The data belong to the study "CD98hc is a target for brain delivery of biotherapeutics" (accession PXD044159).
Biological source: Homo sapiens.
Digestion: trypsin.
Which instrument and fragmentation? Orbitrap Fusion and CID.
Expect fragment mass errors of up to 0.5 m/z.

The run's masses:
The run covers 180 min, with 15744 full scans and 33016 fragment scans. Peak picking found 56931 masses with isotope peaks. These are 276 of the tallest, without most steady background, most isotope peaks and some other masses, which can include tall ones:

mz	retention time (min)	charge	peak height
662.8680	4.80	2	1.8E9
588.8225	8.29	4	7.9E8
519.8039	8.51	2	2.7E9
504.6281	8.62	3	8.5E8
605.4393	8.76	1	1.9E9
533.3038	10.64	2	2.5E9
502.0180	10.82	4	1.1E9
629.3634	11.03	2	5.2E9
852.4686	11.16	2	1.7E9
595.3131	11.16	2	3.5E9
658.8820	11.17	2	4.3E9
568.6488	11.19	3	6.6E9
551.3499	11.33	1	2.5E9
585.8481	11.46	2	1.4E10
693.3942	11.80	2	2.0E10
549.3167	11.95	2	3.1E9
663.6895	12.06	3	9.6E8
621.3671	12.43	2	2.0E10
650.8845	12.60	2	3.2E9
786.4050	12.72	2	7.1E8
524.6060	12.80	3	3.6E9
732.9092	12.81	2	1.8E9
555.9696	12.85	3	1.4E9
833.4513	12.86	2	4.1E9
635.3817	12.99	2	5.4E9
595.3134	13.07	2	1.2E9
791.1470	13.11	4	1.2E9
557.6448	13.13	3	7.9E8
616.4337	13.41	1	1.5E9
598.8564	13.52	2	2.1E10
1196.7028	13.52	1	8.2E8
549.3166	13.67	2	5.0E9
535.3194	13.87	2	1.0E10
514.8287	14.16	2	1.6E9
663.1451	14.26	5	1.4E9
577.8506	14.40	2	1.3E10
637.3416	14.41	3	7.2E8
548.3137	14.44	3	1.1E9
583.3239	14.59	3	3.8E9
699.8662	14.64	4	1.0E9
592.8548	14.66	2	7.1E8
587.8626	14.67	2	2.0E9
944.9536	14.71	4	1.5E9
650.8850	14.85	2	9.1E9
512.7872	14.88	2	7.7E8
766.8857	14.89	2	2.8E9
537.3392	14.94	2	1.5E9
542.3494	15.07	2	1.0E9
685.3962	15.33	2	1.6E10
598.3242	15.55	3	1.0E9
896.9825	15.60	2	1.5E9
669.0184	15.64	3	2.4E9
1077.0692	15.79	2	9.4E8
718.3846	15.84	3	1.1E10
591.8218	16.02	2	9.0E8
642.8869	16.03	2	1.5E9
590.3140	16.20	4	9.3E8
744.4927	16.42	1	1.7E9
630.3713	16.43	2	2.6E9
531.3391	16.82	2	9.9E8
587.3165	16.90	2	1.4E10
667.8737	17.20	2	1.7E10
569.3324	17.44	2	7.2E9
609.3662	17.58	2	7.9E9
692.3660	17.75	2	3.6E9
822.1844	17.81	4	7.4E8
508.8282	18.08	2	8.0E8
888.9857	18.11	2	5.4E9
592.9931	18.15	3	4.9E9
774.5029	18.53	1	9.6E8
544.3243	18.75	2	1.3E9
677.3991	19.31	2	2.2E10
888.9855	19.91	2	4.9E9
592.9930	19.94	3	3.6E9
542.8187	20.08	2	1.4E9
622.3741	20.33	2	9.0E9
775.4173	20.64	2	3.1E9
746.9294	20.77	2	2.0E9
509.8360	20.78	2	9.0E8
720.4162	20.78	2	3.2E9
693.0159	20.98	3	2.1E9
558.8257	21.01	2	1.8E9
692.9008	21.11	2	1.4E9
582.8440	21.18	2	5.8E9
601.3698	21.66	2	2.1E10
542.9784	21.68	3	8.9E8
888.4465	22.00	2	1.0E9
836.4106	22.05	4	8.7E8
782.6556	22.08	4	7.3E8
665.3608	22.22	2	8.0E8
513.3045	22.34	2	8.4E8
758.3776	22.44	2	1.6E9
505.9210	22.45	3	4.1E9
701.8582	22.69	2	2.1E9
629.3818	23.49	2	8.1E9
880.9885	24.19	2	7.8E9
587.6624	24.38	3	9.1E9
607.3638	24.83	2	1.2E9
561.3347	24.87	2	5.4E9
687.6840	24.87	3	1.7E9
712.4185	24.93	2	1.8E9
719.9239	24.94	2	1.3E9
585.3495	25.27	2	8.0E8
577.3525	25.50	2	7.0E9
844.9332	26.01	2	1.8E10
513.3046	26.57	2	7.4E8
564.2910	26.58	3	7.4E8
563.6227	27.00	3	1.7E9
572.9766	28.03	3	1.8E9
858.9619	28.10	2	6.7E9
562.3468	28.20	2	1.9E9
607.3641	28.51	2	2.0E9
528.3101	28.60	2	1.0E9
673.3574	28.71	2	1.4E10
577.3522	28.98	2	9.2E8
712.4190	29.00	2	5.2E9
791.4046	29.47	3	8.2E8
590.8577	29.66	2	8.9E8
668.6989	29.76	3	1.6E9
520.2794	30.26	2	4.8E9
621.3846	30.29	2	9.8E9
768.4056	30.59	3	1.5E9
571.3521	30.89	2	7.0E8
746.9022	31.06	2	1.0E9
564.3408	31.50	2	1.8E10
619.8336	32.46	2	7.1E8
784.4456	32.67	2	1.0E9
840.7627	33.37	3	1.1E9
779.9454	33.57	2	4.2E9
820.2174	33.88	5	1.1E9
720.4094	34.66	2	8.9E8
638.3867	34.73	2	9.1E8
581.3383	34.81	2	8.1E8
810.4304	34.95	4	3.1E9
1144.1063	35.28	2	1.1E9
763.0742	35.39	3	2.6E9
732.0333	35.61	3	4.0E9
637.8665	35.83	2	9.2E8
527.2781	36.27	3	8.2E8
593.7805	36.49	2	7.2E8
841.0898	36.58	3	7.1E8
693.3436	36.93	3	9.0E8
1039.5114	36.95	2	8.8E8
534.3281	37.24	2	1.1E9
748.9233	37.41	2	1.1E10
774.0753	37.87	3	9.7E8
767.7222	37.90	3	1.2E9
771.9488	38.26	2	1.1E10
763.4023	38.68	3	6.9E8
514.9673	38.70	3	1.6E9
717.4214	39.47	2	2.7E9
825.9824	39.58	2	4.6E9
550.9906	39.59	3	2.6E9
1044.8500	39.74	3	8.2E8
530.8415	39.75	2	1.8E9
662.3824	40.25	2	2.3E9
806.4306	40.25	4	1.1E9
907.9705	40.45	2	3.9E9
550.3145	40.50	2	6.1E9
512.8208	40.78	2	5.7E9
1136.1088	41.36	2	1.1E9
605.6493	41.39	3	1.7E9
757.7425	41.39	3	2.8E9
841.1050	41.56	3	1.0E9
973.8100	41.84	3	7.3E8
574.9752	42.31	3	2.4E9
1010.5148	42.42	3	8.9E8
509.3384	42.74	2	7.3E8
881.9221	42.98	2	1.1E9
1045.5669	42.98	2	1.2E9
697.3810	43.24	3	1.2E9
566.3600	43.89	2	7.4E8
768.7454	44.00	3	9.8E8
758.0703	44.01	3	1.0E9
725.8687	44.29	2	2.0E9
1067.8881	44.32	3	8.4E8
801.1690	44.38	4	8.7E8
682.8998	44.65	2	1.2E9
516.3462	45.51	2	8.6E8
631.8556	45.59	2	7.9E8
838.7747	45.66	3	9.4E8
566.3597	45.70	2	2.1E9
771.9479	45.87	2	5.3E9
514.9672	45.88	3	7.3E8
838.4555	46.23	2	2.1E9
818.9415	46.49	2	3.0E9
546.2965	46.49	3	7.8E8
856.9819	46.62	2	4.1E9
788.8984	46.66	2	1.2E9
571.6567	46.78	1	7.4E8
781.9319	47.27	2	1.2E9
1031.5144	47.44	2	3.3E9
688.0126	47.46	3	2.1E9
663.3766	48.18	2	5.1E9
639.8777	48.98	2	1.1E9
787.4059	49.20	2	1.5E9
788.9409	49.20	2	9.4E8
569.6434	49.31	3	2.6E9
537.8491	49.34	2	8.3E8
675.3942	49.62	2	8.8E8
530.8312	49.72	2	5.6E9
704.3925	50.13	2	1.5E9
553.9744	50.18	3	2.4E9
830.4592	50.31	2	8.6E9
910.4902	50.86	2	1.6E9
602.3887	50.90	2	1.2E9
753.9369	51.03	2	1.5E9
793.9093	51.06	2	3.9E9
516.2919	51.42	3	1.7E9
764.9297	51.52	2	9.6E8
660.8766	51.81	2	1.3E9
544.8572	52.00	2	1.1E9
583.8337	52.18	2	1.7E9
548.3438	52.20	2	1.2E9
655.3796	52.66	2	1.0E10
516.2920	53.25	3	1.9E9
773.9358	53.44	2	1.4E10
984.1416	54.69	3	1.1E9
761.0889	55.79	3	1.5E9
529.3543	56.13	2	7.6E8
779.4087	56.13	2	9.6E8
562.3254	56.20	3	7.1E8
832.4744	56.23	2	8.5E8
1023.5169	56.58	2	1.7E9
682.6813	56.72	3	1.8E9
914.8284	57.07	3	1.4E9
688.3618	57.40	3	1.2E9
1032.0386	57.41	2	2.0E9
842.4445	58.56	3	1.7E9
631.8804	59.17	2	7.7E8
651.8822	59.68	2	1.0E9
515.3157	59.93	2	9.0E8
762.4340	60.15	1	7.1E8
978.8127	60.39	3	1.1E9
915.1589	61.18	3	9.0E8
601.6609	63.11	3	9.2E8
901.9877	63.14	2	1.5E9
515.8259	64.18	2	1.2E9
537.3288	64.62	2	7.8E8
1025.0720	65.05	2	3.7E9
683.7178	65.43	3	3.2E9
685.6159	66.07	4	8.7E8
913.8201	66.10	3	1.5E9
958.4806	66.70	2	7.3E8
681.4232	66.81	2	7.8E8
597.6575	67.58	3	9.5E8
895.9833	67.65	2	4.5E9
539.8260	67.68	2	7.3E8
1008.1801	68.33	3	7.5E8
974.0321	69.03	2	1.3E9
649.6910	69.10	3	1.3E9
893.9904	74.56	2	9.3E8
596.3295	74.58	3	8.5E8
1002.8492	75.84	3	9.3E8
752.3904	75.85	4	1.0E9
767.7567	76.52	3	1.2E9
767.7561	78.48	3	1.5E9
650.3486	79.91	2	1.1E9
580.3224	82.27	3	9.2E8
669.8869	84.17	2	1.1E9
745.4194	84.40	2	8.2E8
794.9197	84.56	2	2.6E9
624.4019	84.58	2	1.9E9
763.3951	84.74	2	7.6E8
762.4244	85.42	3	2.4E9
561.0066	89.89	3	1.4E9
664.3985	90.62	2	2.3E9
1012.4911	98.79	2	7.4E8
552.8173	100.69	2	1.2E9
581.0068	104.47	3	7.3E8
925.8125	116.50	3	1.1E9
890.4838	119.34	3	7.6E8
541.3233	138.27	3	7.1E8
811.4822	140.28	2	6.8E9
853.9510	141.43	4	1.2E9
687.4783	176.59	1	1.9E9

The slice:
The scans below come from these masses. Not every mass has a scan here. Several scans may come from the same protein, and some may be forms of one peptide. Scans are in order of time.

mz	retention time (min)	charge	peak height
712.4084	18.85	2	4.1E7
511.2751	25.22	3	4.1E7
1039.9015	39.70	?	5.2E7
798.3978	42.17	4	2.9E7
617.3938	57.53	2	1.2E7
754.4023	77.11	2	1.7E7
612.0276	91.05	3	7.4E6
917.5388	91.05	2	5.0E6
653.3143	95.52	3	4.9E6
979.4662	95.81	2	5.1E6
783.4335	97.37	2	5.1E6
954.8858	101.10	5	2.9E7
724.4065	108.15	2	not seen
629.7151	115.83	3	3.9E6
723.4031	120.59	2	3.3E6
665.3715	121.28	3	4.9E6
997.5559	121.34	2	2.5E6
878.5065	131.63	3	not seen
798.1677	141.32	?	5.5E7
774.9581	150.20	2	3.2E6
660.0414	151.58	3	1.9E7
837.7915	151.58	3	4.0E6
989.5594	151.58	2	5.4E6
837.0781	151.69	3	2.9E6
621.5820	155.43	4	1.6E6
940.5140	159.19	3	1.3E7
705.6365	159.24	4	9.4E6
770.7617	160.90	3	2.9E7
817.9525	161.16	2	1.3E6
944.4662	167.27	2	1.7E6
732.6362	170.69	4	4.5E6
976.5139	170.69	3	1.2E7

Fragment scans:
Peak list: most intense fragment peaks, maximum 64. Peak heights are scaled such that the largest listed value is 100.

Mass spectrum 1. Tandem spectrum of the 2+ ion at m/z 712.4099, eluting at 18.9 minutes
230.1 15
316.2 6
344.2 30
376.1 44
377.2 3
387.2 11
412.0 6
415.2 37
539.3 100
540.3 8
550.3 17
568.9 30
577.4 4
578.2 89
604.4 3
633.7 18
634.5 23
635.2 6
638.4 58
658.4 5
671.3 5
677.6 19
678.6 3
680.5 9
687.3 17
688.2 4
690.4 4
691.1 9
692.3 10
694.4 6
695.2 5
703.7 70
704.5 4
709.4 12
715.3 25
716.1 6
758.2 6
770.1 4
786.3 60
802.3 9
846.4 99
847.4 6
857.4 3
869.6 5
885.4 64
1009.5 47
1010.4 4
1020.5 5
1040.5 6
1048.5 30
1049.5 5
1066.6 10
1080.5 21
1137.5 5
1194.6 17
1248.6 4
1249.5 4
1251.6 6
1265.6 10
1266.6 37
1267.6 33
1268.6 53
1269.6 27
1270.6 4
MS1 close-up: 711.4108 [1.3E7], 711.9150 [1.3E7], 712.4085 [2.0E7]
Rank 1: (+229.16)-NAYHAVYK(+229.16) - 0.99
Protein: Nck-associated protein 1 (NCKAP1, Q9Y2A7)
Fragment ions: y(2)+ 539.3, y(5)+ 846.4, b(3)+ 578.2, prec-H2O++ 703.7, b(6)+ 885.4, b(5)+ 786.3, y(3)+ 638.4, y(6)+ 1009.5, y(1)+ 376.1, b(2)+ 415.2, b(1)+ 344.2, b(7)+ 1048.5, b(4)+ 715.3, y(7)+ 1080.5, a(3)+ 550.3, a(4)+ 687.3, y(4)+ 709.4, a(2)+ 387.2, y(4)-NH3+ 692.3, y(2)+ iso1 540.3, a(1)+ 316.2, y(5)+ iso1 847.4, b(4)+ iso1 716.1, a(7)+ 1020.5, b(7)+ iso1 1049.5, y(6)+ iso1 1010.4, y(1)+ iso1 377.2, a(6)+ 857.4

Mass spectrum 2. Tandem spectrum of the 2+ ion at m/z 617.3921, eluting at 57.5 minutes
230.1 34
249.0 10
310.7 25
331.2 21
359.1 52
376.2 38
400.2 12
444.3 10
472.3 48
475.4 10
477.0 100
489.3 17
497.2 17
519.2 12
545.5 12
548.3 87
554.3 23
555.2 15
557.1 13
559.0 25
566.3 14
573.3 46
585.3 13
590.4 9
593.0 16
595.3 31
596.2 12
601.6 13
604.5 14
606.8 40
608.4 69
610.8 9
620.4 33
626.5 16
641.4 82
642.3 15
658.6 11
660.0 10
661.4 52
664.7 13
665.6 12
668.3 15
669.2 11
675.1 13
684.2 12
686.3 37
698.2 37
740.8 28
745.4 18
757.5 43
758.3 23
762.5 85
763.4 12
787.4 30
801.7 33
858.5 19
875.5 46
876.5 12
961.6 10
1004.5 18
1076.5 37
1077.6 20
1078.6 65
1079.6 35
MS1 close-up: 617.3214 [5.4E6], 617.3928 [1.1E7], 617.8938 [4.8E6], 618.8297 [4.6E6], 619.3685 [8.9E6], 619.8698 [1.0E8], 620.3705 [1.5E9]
Rank 1: (+229.16)-ELTIATK(+229.16) - 0.99
Protein: Brefeldin A-inhibited guanine nucleotide-exchange protein 2 (ARFGEF2, Q9Y6D5)
Fragment ions: y(3)+ 548.3, y(5)+ 762.5, prec-H2O++ 608.4, b(1)+ 359.1, y(4)+ 661.4, b(2)+ 472.3, b(3)+ 573.3, y(6)+ 875.5, b(5)+ 757.5, y(1)+ 376.2, b(4)+ 686.3, a(1)+ 331.2, b(6)+ 858.5, b(4)-H2O+ 668.3, y(5)+ iso1 763.4, y(6)+ iso1 876.5, a(2)+ 444.3

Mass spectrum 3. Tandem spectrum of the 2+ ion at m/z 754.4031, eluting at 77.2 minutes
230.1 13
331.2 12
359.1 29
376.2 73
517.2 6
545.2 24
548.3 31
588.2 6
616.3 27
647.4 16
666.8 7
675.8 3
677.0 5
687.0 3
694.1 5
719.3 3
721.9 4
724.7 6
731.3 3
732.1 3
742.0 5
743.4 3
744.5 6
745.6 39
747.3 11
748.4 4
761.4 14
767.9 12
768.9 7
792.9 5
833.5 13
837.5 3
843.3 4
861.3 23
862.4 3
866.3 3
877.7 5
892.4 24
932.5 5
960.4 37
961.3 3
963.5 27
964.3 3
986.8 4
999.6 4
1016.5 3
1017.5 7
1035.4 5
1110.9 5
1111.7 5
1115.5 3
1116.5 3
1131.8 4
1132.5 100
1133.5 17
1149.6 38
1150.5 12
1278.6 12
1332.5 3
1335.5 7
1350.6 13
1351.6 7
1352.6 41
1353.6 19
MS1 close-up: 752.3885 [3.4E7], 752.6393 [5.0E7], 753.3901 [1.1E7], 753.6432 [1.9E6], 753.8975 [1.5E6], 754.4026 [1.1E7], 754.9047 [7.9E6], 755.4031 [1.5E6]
Rank 1: (+229.16)-EWAMNVGDK(+229.16) - 0.99
Protein: Catechol O-methyltransferase (COMT, P21964)
Fragment ions: b(8)+ 1132.5, y(1)+ 376.2, prec-H2O++ 745.6, y(8)+ 1149.6, b(6)+ 960.4, y(3)+ 548.3, b(1)+ 359.1, b(3)+ 616.3, y(7)+ 963.5, y(6)+ 892.4, b(2)+ 545.2, b(5)+ 861.3, b(8)+ iso1 1133.5, y(4)+ 647.4, y(5)+ 761.4, y(8)+ iso1 1150.5, a(1)+ 331.2, b(4)+ 747.3, b(7)+ 1017.5, a(2)+ 517.2, a(3)+ 588.2, a(6)+ 932.5, b(5)-H2O+ 843.3, b(4)+ iso1 748.4, y(7)+ iso1 964.3, b(5)+ iso1 862.4, a(4)+ 719.3, b(6)+ iso1 961.3, b(8)-NH3+ 1115.5, y(5)-H2O+ 743.4

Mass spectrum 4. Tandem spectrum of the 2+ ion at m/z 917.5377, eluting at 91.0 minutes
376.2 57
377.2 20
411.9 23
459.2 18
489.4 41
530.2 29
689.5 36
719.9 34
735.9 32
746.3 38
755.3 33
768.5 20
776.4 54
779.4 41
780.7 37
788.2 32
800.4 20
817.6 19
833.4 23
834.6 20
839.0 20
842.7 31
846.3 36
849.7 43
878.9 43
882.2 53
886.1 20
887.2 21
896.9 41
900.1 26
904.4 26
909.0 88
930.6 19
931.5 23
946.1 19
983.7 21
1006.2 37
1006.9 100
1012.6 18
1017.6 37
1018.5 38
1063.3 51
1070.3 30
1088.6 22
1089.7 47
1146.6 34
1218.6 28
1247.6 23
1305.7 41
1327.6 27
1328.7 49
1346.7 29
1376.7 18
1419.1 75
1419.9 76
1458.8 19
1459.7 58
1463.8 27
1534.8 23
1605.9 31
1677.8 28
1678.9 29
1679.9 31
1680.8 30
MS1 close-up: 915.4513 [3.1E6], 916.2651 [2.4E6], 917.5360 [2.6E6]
Rank 1: (+229.16)-AASASESALQTVIK(+229.16) - 0.99
Protein: Laminin subunit alpha-3 (LAMA3, Q16787)
Fragment ions: y(1)+ 376.2, b(12)-NH3+ 1328.7, y(2)+ 489.4, b(6)+ 746.3, b(9)+ 1017.6, y(4)+ 689.5, a(11)+ 1218.6, b(12)-H2O+ 1327.6, b(8)+ 904.4, b(7)+ 833.4, y(8)+ 1088.6, y(7)-H2O+ 983.7, y(1)+ iso1 377.2, y(5)+ 817.6, y(6)+ 930.6, b(13)+ 1458.8, b(3)+ 459.2

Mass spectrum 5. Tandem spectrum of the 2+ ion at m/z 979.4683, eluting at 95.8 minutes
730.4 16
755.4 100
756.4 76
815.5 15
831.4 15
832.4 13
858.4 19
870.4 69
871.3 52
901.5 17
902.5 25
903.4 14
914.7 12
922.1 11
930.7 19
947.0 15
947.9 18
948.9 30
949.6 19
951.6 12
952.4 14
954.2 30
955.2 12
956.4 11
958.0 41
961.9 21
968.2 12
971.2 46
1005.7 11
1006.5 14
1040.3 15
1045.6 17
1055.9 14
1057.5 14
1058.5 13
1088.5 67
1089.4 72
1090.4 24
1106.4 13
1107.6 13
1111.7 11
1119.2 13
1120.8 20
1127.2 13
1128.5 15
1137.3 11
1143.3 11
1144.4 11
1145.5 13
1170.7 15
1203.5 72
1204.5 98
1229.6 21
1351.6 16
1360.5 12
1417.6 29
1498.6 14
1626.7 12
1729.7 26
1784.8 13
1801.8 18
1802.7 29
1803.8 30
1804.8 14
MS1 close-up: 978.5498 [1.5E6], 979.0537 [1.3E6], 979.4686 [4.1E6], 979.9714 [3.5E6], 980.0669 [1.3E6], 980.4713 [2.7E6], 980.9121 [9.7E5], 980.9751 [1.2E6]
Rank 1: unknown

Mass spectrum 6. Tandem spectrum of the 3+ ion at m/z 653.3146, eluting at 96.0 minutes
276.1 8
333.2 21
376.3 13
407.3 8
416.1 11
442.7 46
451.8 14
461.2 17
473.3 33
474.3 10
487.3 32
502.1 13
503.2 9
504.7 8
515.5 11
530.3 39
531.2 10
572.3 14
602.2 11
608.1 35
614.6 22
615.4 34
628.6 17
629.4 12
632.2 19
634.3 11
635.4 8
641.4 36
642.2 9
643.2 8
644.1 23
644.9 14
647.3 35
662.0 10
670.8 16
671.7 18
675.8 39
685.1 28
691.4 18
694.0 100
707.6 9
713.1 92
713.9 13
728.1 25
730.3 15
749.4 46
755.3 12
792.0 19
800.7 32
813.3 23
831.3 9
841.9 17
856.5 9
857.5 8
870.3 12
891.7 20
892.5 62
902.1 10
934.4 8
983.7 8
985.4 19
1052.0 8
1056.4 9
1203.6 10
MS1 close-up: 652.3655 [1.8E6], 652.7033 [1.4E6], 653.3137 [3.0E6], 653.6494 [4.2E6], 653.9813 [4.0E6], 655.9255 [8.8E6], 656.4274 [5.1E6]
Rank 1: (+229.16)-PSQGMTAADDFFQGTR - 0.99
Protein: Dihydropyrimidinase-related protein 1 (CRMP1, Q14194)
Fragment ions: b(15)++ 892.5, b(12)++ 749.4, b(11)++ 675.8, prec-H2O+++ 647.3, y(5)+ 608.1, b(8)++ 487.3, b(13)++ or b(6)-H2O+ 813.3, y(11)++ 614.6, y(3)+ 333.2, y(8)+ 985.4, y(4)+ 461.2, b(14)++ 841.9, b(5)+ 730.3, y(7)+ 870.3, y(6)+ 755.3, b(10)++ 602.2, b(10)+ 1203.6, b(6)+ 831.3, y(9)+ 1056.4, y(2)+ 276.1

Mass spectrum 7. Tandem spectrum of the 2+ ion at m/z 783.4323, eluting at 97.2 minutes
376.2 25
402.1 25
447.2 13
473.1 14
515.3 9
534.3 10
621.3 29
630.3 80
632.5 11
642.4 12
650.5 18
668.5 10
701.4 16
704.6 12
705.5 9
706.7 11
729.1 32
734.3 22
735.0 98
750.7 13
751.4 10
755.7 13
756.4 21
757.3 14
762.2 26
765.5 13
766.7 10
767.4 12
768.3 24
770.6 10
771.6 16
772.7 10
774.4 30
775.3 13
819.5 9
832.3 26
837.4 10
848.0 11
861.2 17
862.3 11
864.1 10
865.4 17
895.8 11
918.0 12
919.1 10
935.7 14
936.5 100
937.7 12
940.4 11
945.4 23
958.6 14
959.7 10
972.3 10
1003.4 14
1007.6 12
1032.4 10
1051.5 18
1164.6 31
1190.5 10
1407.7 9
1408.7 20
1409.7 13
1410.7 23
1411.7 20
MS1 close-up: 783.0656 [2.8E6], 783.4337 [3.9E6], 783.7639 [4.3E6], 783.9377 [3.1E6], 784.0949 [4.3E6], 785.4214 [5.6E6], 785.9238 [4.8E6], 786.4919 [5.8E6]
Rank 1: (+229.16)-GDIDAMISSAK(+229.16) - 0.99
Protein: Laminin subunit alpha-3 (LAMA3, Q16787)
Fragment ions: y(7)+ 936.5, b(4)+ 630.3, y(9)+ 1164.6, prec-H2O++ 774.4, y(4)+ 621.3, b(6)+ 832.3, y(1)+ 376.2, b(2)+ 402.1, b(7)+ 945.4, y(5)+ 734.3, y(8)+ 1051.5, y(6)+ 865.4, b(5)+ 701.4, y(2)+ 447.2, y(7)+ iso1 937.7, y(3)+ 534.3, b(8)+ 1032.4, b(10)+ 1190.5, b(3)+ 515.3

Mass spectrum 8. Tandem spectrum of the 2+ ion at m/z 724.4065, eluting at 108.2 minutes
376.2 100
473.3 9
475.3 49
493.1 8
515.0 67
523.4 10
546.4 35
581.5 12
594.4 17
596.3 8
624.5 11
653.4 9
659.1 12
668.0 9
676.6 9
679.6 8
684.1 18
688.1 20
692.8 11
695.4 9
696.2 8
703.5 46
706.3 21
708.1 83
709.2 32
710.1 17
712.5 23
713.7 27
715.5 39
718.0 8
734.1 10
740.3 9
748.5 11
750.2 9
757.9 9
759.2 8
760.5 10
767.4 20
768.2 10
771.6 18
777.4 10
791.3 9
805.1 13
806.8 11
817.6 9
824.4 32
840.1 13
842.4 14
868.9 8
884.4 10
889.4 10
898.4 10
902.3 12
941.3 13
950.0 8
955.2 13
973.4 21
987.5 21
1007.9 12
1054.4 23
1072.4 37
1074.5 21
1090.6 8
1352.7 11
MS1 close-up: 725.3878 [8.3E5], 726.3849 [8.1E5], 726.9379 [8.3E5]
Rank 1: LFLSYDYAVK(+229.16) - 0.99
Protein: Prenylcysteine oxidase 1 (PCYOX1, Q9UHG3)
Fragment ions: y(1)+ 376.2, y(2)+ 475.3, prec-H2O++ 715.5, b(9)+ 1072.4, y(3)+ 546.4, y(5)+ 824.4, b(9)-H2O+ 1054.4, y(7)+ 1074.5, y(6)+ 987.5, b(8)+ 973.4, y(8)++ 594.4, b(7)+ 902.3, b(7)-H2O+ 884.4, y(9)++ 668.0, a(5)+ 596.3

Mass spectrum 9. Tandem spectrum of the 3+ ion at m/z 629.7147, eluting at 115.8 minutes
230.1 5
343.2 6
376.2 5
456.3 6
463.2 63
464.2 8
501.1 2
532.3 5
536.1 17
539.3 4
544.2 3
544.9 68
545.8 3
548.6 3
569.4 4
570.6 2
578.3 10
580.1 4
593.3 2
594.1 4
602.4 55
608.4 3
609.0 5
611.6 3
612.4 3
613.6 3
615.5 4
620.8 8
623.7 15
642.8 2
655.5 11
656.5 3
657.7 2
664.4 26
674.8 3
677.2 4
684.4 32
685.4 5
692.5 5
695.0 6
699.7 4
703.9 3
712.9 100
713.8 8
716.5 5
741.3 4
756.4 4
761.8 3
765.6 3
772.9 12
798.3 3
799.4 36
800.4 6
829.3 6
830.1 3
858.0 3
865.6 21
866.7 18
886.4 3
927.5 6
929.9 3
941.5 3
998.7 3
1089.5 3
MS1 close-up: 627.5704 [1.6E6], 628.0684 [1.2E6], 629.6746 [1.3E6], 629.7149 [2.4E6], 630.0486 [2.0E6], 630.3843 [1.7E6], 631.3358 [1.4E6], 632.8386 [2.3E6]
Rank 1: (+229.16)-LLIDDQLLRN(+0.98)SK(+229.16) - 0.99
Protein: Laminin subunit alpha-3 (LAMA3, Q16787)
Fragment ions: b(10)++ 712.9, y(7)++ 544.9, y(2)+ 463.2, y(8)++ 602.4, b(5)+ 799.4, b(4)+ 684.4, y(7)-H2O++ or y(7)-NH3++ 536.1, prec-H2O+++ 623.7, y(11)++ 772.9, b(9)++ 655.5, y(3)+ 578.3, y(2)+ iso1 464.2, b(1)+ 343.2, b(2)+ 456.3, b(6)+ 927.5, b(5)+ iso1 800.4, y(1)+ 376.2, b(4)+ iso1 685.4, b(3)+ 569.4, b(11)++ 756.4

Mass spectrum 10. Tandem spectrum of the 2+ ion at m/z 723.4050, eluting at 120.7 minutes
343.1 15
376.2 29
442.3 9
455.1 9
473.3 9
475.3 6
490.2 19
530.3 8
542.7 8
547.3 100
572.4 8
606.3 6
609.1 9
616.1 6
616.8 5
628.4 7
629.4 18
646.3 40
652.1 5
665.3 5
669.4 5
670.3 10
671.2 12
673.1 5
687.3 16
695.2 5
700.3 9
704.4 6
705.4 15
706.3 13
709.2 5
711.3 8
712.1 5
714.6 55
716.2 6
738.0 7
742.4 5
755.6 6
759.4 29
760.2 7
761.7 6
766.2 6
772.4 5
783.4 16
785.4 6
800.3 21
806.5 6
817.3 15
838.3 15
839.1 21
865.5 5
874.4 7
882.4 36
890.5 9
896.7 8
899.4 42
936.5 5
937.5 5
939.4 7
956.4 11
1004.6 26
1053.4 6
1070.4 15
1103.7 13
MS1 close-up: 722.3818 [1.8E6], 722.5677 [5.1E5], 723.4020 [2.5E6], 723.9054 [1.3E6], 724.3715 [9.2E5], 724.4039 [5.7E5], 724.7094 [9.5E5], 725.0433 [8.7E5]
Rank 1: NDIVNMLVGNK(+229.16) - 0.99
Protein: Ras-related protein Rab-18 (RAB18, Q9NP72)
Fragment ions: y(3)+ 547.3, prec-H2O++ 714.6, b(8)+ 899.4, y(4)+ 646.3, b(8)-NH3+ 882.4, y(5)+ 759.4, y(1)+ 376.2, y(7)+ 1004.6, b(7)+ 800.3, y(2)+ 490.2, y(4)-NH3+ 629.4, b(7)-NH3+ 783.4, b(6)+ 687.3, b(10)+ 1070.4, b(3)+ 343.1, y(8)+ 1103.7, b(9)+ 956.4, b(6)-NH3+ 670.3, y(6)+ 890.5, y(9)++ 609.1, y(2)-NH3+ 473.3, b(4)+ 442.3, y(3)-NH3+ 530.3, b(9)-NH3+ 939.4, y(4)-H2O+ 628.4, b(10)-NH3+ 1053.4, b(6)-H2O+ 669.4, y(5)-NH3+ 742.4, a(7)+ 772.4

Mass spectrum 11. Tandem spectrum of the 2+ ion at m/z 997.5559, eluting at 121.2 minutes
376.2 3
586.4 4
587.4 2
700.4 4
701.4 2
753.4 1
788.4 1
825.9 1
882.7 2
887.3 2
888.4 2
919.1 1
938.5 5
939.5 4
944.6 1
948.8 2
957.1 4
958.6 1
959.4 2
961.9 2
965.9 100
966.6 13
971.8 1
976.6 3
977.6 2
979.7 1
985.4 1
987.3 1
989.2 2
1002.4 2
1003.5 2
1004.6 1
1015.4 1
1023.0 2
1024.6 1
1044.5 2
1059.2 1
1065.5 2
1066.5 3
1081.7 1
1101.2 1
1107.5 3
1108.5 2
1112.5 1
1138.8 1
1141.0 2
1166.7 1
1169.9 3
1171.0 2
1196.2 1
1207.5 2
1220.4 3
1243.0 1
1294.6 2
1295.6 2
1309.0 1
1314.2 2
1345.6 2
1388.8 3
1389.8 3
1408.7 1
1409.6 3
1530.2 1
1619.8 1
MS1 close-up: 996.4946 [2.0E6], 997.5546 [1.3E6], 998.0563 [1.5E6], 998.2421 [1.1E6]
Rank 1: (+229.16)-LGQM(+15.99)IVDYENPLK(+229.16) - 0.90
Protein: Nck-associated protein 1 (NCKAP1, Q9Y2A7)
Fragment ions: y(3)+ 586.4, y(4)+ 700.4, y(1)+ 376.2, y(7)+ 1107.5, b(6)+ 887.3, b(9)+ 1294.6, y(4)+ iso1 701.4, b(7)+ 1002.4, b(9)+ iso1 1295.6, y(7)+ iso1 1108.5, y(3)+ iso1 587.4, b(6)+ iso1 888.4, b(10)+ 1408.7

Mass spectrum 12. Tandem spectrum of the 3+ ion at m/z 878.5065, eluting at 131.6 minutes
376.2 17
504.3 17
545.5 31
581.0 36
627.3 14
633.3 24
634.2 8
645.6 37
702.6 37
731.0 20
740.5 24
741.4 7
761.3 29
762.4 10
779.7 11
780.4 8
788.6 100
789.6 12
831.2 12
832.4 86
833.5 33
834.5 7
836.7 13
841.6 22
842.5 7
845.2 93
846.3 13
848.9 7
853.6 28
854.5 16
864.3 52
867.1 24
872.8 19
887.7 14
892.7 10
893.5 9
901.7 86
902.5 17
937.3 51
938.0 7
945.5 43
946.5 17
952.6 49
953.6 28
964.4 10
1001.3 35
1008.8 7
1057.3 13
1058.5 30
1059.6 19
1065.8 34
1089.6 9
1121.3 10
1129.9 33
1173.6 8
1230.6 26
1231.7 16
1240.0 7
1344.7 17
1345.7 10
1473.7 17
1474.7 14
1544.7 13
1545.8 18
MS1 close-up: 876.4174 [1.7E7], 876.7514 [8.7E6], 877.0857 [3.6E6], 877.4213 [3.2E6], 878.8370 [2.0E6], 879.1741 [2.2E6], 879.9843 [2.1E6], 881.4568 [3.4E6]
Rank 1: (+229.16)-GLGAVILVHAENGDLIAQEQK(+229.16) - 0.99
Protein: Dihydropyrimidinase-related protein 1 (CRMP1, Q14194)
Fragment ions: b(14)++ 788.6, b(15)++ 845.2, b(16)++ 901.7, y(5)+ 832.4, b(17)++ 937.3, b(8)+ 952.6, y(6)+ 945.5, b(11)++ 645.6, b(12)++ 702.6, b(10)++ 581.0, b(18)++ 1001.3, b(19)++ 1065.8, y(5)+ iso1 833.5, b(20)++ 1129.9, b(9)++ 545.5, y(7)+ 1058.5, y(4)+ 761.3, b(7)+ 853.6, b(8)+ iso1 953.6, y(9)+ 1230.6, y(3)+ 633.3, b(6)+ 740.5, y(13)++ 841.6, b(13)++ 731.0, y(7)+ iso1 1059.6, prec-H2O+++ 872.8, y(2)+ 504.3, y(11)+ 1473.7, y(1)+ 376.2, y(6)+ iso1 946.5, y(10)+ 1344.7, y(9)+ iso1 1231.7, b(7)+ iso1 854.5, y(11)+ iso1 1474.7, b(5)+ 627.3, y(12)+ 1544.7, y(10)+ iso1 1345.7, y(4)+ iso1 762.4, b(9)+ or y(18)++ 1089.6, y(8)+ 1173.6, y(3)+ iso1 634.2, b(6)+ iso1 741.4

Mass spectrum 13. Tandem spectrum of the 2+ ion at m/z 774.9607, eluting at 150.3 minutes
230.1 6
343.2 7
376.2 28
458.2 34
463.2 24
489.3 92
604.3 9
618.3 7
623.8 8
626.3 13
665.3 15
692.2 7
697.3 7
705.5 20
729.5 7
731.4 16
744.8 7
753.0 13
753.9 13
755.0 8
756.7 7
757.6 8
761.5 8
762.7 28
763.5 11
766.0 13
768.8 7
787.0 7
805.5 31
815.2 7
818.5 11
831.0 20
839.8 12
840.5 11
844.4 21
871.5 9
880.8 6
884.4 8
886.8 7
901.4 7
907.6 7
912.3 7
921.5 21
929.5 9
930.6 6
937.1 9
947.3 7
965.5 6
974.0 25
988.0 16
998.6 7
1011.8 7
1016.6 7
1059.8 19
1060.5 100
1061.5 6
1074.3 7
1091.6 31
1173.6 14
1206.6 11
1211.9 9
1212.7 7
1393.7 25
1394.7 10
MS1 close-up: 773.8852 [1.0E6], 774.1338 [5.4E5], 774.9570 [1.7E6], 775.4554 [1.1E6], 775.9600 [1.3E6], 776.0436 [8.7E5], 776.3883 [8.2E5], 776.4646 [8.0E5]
Rank 1: (+229.16)-LDC(+57.02)LITDIK(+229.16) - 0.99
Protein: Epoxide hydrolase 4 (EPHX4, Q8IUS5)
Fragment ions: b(7)+ 1060.5, y(2)+ 489.3, b(2)+ 458.2, y(7)+ 1091.6, y(1)+ 376.2, b(5)+ 844.4, y(4)+ 705.5, b(4)+ 731.4, b(8)+ 1173.6, prec-H2O++ 766.0, y(5)+ 818.5, y(8)+ 1206.6, y(3)+ 604.3, b(3)+ 618.3, b(1)+ 343.2, b(7)+ iso1 1061.5

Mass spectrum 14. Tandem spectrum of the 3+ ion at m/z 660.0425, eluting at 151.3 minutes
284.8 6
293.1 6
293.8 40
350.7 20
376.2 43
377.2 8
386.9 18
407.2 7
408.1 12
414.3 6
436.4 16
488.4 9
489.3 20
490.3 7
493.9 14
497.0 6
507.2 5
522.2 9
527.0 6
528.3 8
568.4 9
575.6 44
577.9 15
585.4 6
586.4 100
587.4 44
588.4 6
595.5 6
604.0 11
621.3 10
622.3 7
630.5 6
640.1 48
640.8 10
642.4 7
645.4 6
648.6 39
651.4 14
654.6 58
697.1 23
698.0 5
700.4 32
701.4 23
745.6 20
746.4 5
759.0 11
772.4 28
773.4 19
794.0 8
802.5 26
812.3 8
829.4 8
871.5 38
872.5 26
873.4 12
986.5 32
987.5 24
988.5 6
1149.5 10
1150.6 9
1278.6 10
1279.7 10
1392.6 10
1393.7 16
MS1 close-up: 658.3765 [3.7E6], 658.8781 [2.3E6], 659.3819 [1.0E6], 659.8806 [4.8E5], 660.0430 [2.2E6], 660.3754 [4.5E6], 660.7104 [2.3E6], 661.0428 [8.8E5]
Against scan 11, the neutral mass is about 15.99 Da lighter. Shared peaks include that scan's y(1)+, y(3)+ and y(4)+. Moved by the same mass: scan 11's b(6)+ to 871.5, b(7)+ to 986.5, b(9)+ to 1278.6, b(10)+ to 1392.6.
Rank 1: (+229.16)-LGQMIVDYENPLK(+229.16) - 0.99
Protein: Nck-associated protein 1 (NCKAP1, Q9Y2A7)
Fragment ions: y(3)+ 586.4, b(9)++ 640.1, y(3)+ iso1 587.4, b(8)++ 575.6, y(1)+ 376.2, y(3)++ 293.8, b(6)+ 871.5, y(4)+ 700.4, b(7)+ 986.5, b(5)+ 772.4, b(6)+ iso1 872.5, b(7)+ iso1 987.5, b(10)++ 697.1, y(4)++ 350.7, y(2)+ 489.3, b(11)++ 745.6, b(5)++ 386.9, b(6)++ 436.4, y(9)-H2O++ 651.4, b(7)++ 493.9, y(8)++ 604.0, b(10)+ 1392.6, b(8)+ 1149.5, b(9)+ 1278.6, y(3)-H2O+ 568.4, b(8)+ iso1 1150.6, y(1)+ iso1 377.2, b(3)+ 528.3, y(5)+ 829.4, y(2)+ iso1 490.3, b(4)-NH3+ 642.4, y(6)++ 497.0

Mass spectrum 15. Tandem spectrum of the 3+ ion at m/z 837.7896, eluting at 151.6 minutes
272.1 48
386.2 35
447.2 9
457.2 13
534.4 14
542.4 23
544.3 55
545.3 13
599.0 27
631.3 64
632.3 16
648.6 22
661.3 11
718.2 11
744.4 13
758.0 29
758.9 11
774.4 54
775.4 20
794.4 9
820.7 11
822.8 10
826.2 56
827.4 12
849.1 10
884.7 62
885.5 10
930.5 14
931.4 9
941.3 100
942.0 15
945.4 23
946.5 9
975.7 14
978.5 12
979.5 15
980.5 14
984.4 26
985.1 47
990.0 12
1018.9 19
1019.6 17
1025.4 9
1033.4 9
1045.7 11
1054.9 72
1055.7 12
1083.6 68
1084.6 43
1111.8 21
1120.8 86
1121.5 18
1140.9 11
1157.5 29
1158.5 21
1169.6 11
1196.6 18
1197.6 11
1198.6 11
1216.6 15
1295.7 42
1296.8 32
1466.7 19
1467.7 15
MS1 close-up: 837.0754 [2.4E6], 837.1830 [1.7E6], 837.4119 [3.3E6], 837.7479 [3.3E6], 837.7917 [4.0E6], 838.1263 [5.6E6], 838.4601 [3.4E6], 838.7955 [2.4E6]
Rank 1: (+229.16)-NTSEIPLVLVGTQDAISSANPR - 0.99
Protein: Arf-GAP with GTPase, ANK repeat and PH domain-containing protein 1 (AGAP1, Q9UPQ3)
Fragment ions: b(16)++ 941.3, b(20)++ 1120.8, b(19)-H2O++ 1054.9, b(8)+ 1083.6, y(6)+ 631.3, b(15)++ 884.7, y(5)+ 544.3, b(5)+ 774.4, y(2)+ 272.1, b(10)+ 1295.7, y(3)+ 386.2, b(10)+ iso1 1296.8, b(9)++ 599.0, b(7)+ or b(17)++ 984.4, b(8)++ 542.4, b(20)-H2O++ 1111.8, b(5)+ iso1 775.4, b(9)+ 1196.6, y(6)+ iso1 632.3, y(12)+ 1216.6, y(9)+ 930.5, b(17)-H2O++ 975.7, y(7)+ 744.4, y(4)+ 457.2, y(5)+ iso1 545.3, b(9)+ iso1 1197.6, b(21)++ 1169.6, b(4)+ 661.3, b(14)++ 849.1, y(9)+ iso1 931.4

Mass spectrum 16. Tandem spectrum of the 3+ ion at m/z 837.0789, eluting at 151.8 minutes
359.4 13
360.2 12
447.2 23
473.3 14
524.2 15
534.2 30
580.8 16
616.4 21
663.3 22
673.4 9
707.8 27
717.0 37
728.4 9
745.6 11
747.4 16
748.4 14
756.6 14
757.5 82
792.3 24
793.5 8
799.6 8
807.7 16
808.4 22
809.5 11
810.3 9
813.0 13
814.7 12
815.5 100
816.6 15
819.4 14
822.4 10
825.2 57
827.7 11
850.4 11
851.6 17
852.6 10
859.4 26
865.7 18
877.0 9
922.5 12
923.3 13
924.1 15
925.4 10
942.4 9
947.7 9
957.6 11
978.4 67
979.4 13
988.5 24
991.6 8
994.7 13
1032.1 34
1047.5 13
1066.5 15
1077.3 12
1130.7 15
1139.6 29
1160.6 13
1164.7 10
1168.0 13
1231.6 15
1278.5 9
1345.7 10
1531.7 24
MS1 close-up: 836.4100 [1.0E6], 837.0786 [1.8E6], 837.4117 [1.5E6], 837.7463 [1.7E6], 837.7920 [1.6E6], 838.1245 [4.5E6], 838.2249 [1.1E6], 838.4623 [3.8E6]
Rank 1: (+229.16)-VMSSIGNELANSVWEESSQGR - 0.99
Protein: Arf-GAP with GTPase, ANK repeat and PH domain-containing protein 1 (AGAP1, Q9UPQ3)
Fragment ions: b(13)-H2O++ 757.5, y(8)+ 978.4, b(12)++ 717.0, b(17)++ 1032.1, y(5)+ 534.2, b(19)++ 1139.6, b(12)-H2O++ 707.8, b(14)++ 859.4, b(16)++ 988.5, b(13)+ 1531.7, y(7)+ 792.3, y(4)+ 447.2, y(6)+ 663.3, b(10)++ 616.4, b(5)+ 747.4, b(10)+ 1231.6, b(18)-H2O++ 1066.5, b(15)++ 924.1, b(19)-H2O++ 1130.7, b(8)+ 1047.5, y(8)+ iso1 979.4, b(9)+ 1160.6, b(20)++ 1168.0, y(3)+ 360.2, b(14)-H2O++ 850.4, b(11)+ 1345.7, y(11)+ 1278.5, b(11)++ 673.4, y(7)+ iso1 793.5

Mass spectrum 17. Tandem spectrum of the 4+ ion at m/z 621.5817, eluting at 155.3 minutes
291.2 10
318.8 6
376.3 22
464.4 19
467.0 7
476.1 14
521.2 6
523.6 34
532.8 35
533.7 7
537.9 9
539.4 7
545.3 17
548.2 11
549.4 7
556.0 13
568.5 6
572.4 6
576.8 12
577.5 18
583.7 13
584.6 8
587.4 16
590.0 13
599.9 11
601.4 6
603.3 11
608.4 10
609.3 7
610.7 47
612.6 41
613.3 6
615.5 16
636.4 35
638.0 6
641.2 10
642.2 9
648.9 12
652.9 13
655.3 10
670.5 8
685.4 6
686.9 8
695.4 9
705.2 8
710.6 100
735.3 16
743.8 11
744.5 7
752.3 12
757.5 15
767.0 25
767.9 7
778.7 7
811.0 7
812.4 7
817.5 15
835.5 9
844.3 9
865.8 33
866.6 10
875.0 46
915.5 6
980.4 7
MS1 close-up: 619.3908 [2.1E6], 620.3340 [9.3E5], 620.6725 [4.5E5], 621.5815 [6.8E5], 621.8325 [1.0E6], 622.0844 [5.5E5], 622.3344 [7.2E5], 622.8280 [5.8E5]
Rank 1: K(+229.16)YDVDTLDMVFLDHWK(+229.16) - 0.99
Protein: Catechol O-methyltransferase (COMT, P21964)
Fragment ions: y(9)++ 710.6, y(12)++ 875.0, b(3)+ 636.4, b(7)++ 532.8, y(10)++ 767.0, y(1)+ 376.3, y(5)++ 464.4, y(2)-NH3+ or y(11)+++ 545.3, y(7)++ 587.4, b(4)+ 735.3, y(11)++ 817.5, y(8)++ 652.9, a(3)+ 608.4, y(6)++ 537.9, b(12)++ 835.5, b(3)++ 318.8, b(2)+ 521.2

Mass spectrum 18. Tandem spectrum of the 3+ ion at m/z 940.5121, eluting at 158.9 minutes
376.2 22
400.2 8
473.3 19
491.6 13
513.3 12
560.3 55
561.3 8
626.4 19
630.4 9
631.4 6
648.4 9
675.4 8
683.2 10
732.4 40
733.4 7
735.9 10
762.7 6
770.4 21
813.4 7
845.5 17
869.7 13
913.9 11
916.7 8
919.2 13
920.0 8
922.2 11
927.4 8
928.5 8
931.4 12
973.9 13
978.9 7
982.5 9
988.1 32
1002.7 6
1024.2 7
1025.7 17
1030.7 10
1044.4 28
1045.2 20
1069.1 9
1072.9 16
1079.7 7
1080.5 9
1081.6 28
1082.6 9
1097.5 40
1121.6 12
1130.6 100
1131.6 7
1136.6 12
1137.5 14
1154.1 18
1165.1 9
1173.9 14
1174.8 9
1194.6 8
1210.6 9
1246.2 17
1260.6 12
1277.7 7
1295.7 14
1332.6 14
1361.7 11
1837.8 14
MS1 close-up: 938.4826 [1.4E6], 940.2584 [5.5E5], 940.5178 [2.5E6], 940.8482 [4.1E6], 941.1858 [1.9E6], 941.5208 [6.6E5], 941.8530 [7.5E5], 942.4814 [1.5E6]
Rank 1: (+229.16)-VALIGSPVDLTYTYDHLGDSPK(+229.16) - 0.99
Protein: NADH-ubiquinone oxidoreductase 75 kDa subunit, mitochondrial (NDUFS1, P28331)
Fragment ions: b(19)++ 1130.6, y(3)+ 560.3, y(5)+ 732.4, y(8)+ 1097.5, b(16)++ 988.1, b(17)++ 1044.4, b(9)+ 1081.6, y(1)+ 376.2, b(6)+ 770.4, b(4)+ 626.4, y(2)+ 473.3, y(19)++ 1154.1, y(21)++ 1246.2, y(6)+ 845.5, y(16)++ 1025.7, b(18)++ 1072.9, b(15)+ 1837.8, b(20)++ 1173.9, b(11)+ 1295.7, y(7)++ 491.6, y(13)++ 869.7, b(19)-H2O++ 1121.6, b(3)+ 513.3, y(9)+ 1260.6, y(10)+ 1361.7, b(11)++ 648.4, y(20)++ 1210.6, y(8)-NH3+ 1080.5, y(7)+ 982.5, b(20)-H2O++ 1165.1, b(9)+ iso1 1082.6, y(17)++ 1069.1, y(3)+ iso1 561.3, b(10)+ 1194.6, b(2)+ 400.2, y(4)+ 675.4, y(14)++ 927.4, y(5)+ iso1 733.4, y(8)-H2O+ 1079.7, b(16)-H2O++ 978.9, y(12)++ 813.4, b(11)-H2O+ 1277.7, y(11)++ 762.7

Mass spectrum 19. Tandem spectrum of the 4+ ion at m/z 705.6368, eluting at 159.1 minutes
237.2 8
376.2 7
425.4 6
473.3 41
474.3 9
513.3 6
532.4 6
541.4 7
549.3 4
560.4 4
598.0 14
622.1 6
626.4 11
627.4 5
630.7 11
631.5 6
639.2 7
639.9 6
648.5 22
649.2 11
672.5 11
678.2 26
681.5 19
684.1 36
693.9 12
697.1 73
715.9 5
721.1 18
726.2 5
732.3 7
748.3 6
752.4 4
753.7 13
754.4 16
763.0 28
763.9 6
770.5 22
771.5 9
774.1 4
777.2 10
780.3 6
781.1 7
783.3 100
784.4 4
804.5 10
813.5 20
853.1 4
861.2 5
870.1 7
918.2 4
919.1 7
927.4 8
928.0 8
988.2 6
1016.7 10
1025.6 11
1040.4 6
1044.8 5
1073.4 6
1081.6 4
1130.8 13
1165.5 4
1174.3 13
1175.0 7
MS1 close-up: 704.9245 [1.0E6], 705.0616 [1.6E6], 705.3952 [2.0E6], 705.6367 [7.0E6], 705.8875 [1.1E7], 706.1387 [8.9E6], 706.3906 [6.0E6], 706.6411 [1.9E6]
The same neutral mass as scan 18, in a different charge state and at about the same time. Recurring here: scan 18's y(2)+, y(3)+, y(5)+, y(11)++, y(12)++, y(13)++, y(14)++ and y(16)++.
Rank 1: (+229.16)-VALIGSPVDLTYTYDHLGDSPK(+229.16) - 0.99
Protein: NADH-ubiquinone oxidoreductase 75 kDa subunit, mitochondrial (NDUFS1, P28331)
Fragment ions: y(2)+ 473.3, y(16)+++ 684.1, y(11)++ 763.0, b(11)++ 648.5, b(6)+ 770.5, y(12)++ 813.5, y(10)++ 681.5, b(12)-H2O++ 721.1, b(10)++ 598.0, b(20)++ 1174.3, b(19)++ 1130.8, y(16)++ 1025.6, b(4)+ 626.4, y(12)-H2O++ 804.5, y(16)-H2O++ 1016.7, b(6)+ iso1 771.5, y(2)+ iso1 474.3, y(14)++ 927.4, y(2)++ 237.2, y(13)++ 870.1, y(1)+ 376.2, y(5)+ 732.3, b(3)+ 513.3, b(16)++ 988.2, b(4)+ iso1 627.4, b(17)++ 1044.8, y(3)+ 560.4, b(6)-H2O+ 752.4, b(9)+ 1081.6, y(8)++ 549.3, b(14)-H2O++ 853.1

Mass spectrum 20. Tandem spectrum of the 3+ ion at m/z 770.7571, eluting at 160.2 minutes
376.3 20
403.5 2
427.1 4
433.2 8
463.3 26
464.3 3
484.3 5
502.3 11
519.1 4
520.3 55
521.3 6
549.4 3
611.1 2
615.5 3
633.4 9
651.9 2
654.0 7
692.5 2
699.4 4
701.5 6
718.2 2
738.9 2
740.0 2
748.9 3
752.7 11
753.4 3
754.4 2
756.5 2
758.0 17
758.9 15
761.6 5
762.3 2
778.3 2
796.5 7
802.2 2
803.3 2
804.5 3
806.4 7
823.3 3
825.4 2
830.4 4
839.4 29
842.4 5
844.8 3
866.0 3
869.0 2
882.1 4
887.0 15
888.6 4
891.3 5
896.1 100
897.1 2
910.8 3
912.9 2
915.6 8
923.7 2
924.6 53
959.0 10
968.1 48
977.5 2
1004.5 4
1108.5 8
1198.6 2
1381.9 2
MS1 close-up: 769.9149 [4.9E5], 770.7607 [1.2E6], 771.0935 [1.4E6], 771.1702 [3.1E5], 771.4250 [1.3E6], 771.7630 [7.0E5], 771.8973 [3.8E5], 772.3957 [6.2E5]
Rank 1: unknown

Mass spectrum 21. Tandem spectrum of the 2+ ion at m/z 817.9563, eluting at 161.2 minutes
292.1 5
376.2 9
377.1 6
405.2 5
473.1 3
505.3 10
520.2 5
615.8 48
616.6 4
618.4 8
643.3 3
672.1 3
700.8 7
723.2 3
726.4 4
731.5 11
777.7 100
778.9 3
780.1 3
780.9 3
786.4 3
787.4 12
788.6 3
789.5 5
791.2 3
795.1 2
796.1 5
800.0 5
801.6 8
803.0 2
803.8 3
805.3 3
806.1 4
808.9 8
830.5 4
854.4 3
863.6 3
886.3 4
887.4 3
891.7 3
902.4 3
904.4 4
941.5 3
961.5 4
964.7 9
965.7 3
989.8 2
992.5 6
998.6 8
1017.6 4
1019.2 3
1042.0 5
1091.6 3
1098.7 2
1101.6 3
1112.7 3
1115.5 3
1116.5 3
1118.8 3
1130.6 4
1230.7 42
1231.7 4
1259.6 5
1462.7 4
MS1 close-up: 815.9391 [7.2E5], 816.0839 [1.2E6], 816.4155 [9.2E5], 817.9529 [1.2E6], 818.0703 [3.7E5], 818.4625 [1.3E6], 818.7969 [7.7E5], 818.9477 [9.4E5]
Rank 1: SFGLPGDMVLLEK(+229.16) - 0.99
Protein: Laminin subunit alpha-3 (LAMA3, Q16787)
Fragment ions: y(9)++ 615.8, y(9)+ 1230.7, b(8)-H2O+ 787.4, y(4)+ 731.5, y(2)+ 505.3, y(1)+ 376.2, y(3)+ 618.4, prec-H2O++ 808.9, b(12)+ 1259.6, b(4)+ 405.2, b(3)+ 292.1, b(9)+ 904.4, y(9)+ iso1 1231.7, y(5)+ 830.5, b(11)+ 1130.6, b(9)-H2O+ 886.3, y(6)+ 961.5, b(10)+ 1017.6, b(9)-H2O+ iso1 887.4, b(8)+ 805.3, b(8)-H2O+ iso1 788.6

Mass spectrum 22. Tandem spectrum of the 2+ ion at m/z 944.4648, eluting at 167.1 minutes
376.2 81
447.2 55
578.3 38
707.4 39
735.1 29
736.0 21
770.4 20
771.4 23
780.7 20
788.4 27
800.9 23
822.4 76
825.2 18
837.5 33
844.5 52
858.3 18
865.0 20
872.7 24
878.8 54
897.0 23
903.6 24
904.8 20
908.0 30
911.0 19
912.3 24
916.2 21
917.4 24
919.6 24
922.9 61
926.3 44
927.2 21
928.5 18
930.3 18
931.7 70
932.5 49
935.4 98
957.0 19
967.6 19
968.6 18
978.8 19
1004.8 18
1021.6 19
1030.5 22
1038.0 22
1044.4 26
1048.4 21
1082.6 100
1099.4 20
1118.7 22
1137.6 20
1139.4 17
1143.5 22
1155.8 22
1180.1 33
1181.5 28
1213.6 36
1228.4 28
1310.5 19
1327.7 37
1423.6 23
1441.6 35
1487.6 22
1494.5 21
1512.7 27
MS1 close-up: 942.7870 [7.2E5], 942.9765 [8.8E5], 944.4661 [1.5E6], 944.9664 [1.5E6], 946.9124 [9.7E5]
Rank 1: SLSLC(+57.02)NMFLDEMAK(+229.16) - 0.99
Protein: Nck-associated protein 1 (NCKAP1, Q9Y2A7)
Fragment ions: y(7)+ 1082.6, y(1)+ 376.2, y(5)+ 822.4, y(2)+ 447.2, y(12)++ 844.5, y(4)+ 707.4, y(3)+ 578.3, y(9)+ 1327.7, y(8)+ 1213.6, b(12)+ 1441.6, b(10)+ 1181.5, b(7)-H2O+ 788.4, b(13)+ 1512.7, y(6)-H2O+ 917.4, b(12)-H2O+ 1423.6, y(11)++ 800.9, y(10)+ 1487.6, b(13)-H2O+ 1494.5, b(9)-H2O+ 1048.4, b(11)+ 1310.5

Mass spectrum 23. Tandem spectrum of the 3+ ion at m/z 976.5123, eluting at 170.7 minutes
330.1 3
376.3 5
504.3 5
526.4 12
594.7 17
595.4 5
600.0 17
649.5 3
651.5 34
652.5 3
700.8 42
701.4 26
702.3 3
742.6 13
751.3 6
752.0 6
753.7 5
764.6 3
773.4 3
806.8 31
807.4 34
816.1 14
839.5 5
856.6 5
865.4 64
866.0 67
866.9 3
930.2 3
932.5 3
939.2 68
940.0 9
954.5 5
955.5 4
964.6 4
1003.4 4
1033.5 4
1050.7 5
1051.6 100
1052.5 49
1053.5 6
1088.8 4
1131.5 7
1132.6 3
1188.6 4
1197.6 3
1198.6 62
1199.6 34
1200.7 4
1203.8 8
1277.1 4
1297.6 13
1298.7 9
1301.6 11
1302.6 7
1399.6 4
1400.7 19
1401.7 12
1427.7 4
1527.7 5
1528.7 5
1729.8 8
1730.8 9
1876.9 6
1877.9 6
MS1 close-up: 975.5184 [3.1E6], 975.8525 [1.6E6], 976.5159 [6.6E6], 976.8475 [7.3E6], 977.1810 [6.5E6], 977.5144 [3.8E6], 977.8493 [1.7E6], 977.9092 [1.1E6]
Rank 1: (+229.16)-LTAGEAC(+57.02)AQGLVTEVFPDSTFQK(+229.16) - 0.99
Protein: Enoyl-CoA delta isomerase 2 (ECI2, O75521)
Fragment ions: y(7)+ 1051.6, b(16)++ 939.2, b(15)++ 865.4, y(8)+ 1198.6, y(7)+ iso1 1052.5, b(12)++ 700.8, y(8)+ iso1 1199.6, y(3)+ or b(11)++ 651.5, b(14)-H2O++ 806.8, b(5)+ 701.4, b(12)+ 1400.7, y(8)++ 600.0, b(10)++ 594.7, b(14)++ 816.1, b(13)-H2O++ 742.6, y(9)+ 1297.6, b(12)+ iso1 1401.7, y(7)++ 526.4, b(11)+ 1301.6, b(15)+ iso1 1730.8, y(9)+ iso1 1298.7, b(15)+ 1729.8, b(21)-H2O++ 1203.8, b(9)+ 1131.5, b(11)+ iso1 1302.6, b(16)+ iso1 1877.9, b(16)+ 1876.9, y(2)+ 504.3, y(11)+ 1527.7, y(5)+ 839.5, y(1)+ 376.3, y(6)+ 954.5, y(11)+ iso1 1528.7, b(15)-H2O++ 856.6, b(10)+ 1188.6, y(7)-H2O+ 1033.5, b(22)++ 1277.1, b(8)+ 1003.4, b(9)+ iso1 1132.6, b(5)+ iso1 702.3, y(9)++ 649.5, b(7)+ 932.5, y(11)++ 764.6

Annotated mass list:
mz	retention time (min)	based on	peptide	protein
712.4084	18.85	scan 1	(+229.16)-NAYHAVYK(+229.16)	NCKAP1
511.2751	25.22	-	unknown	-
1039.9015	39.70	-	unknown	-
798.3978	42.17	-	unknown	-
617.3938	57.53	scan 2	(+229.16)-ELTIATK(+229.16)	ARFGEF2
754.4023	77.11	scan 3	(+229.16)-EWAMNVGDK(+229.16)	COMT
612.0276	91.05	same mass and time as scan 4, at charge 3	(+229.16)-AASASESALQTVIK(+229.16)	LAMA3
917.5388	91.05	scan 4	(+229.16)-AASASESALQTVIK(+229.16)	LAMA3
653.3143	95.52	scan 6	(+229.16)-PSQGMTAADDFFQGTR	CRMP1
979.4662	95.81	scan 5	unknown	-
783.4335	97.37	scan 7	(+229.16)-GDIDAMISSAK(+229.16)	LAMA3
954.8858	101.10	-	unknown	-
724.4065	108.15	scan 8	LFLSYDYAVK(+229.16)	PCYOX1
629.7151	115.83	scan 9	(+229.16)-LLIDDQLLRN(+0.98)SK(+229.16)	LAMA3
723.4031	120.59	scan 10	NDIVNMLVGNK(+229.16)	RAB18
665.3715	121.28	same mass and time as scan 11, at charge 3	(+229.16)-LGQM(+15.99)IVDYENPLK(+229.16)	NCKAP1
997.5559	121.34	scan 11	(+229.16)-LGQM(+15.99)IVDYENPLK(+229.16)	NCKAP1
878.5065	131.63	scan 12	(+229.16)-GLGAVILVHAENGDLIAQEQK(+229.16)	CRMP1
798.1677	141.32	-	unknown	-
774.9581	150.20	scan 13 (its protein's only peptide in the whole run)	(+229.16)-LDC(+57.02)LITDIK(+229.16)	EPHX4 (rests on one peptide)
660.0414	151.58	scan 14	(+229.16)-LGQMIVDYENPLK(+229.16)	NCKAP1
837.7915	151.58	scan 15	(+229.16)-NTSEIPLVLVGTQDAISSANPR	AGAP1
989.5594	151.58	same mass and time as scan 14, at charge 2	(+229.16)-LGQMIVDYENPLK(+229.16)	NCKAP1
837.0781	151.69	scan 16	(+229.16)-VMSSIGNELANSVWEESSQGR	AGAP1
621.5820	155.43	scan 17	K(+229.16)YDVDTLDMVFLDHWK(+229.16)	COMT
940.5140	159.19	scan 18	(+229.16)-VALIGSPVDLTYTYDHLGDSPK(+229.16)	NDUFS1
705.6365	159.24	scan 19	(+229.16)-VALIGSPVDLTYTYDHLGDSPK(+229.16)	NDUFS1
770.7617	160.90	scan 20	unknown	-
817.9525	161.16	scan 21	SFGLPGDMVLLEK(+229.16)	LAMA3
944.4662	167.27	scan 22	SLSLC(+57.02)NMFLDEMAK(+229.16)	NCKAP1
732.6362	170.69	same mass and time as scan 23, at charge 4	(+229.16)-LTAGEAC(+57.02)AQGLVTEVFPDSTFQK(+229.16)	ECI2
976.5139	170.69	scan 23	(+229.16)-LTAGEAC(+57.02)AQGLVTEVFPDSTFQK(+229.16)	ECI2

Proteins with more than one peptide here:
- Scans 1, 11, 14 and 22: 3 peptides of Nck-associated protein 1 (NCKAP1, Q9Y2A7). These scans cover residues 178-190, 595-608 and 1114-1121 of its 1128 residues.
- Scans 3 and 17: 2 peptides of Catechol O-methyltransferase (COMT, P21964). These scans cover residues 87-95 and 179-194 of its 271 residues.
- Scans 4, 7, 9 and 21: 4 peptides of Laminin subunit alpha-3 (LAMA3, Q16787). These scans cover residues 1542-1554, 2196-2209, 2279-2289 and 2862-2873 of its 3333 residues.
- Scans 6 and 12: 2 peptides of Dihydropyrimidinase-related protein 1 (CRMP1, Q14194). These scans cover residues 79-94 and 190-210 of its 572 residues.
- Scans 15 and 16: 2 peptides of Arf-GAP with GTPase, ANK repeat and PH domain-containing protein 1 (AGAP1, Q9UPQ3). These scans cover residues 167-188 and 676-696 of its 857 residues.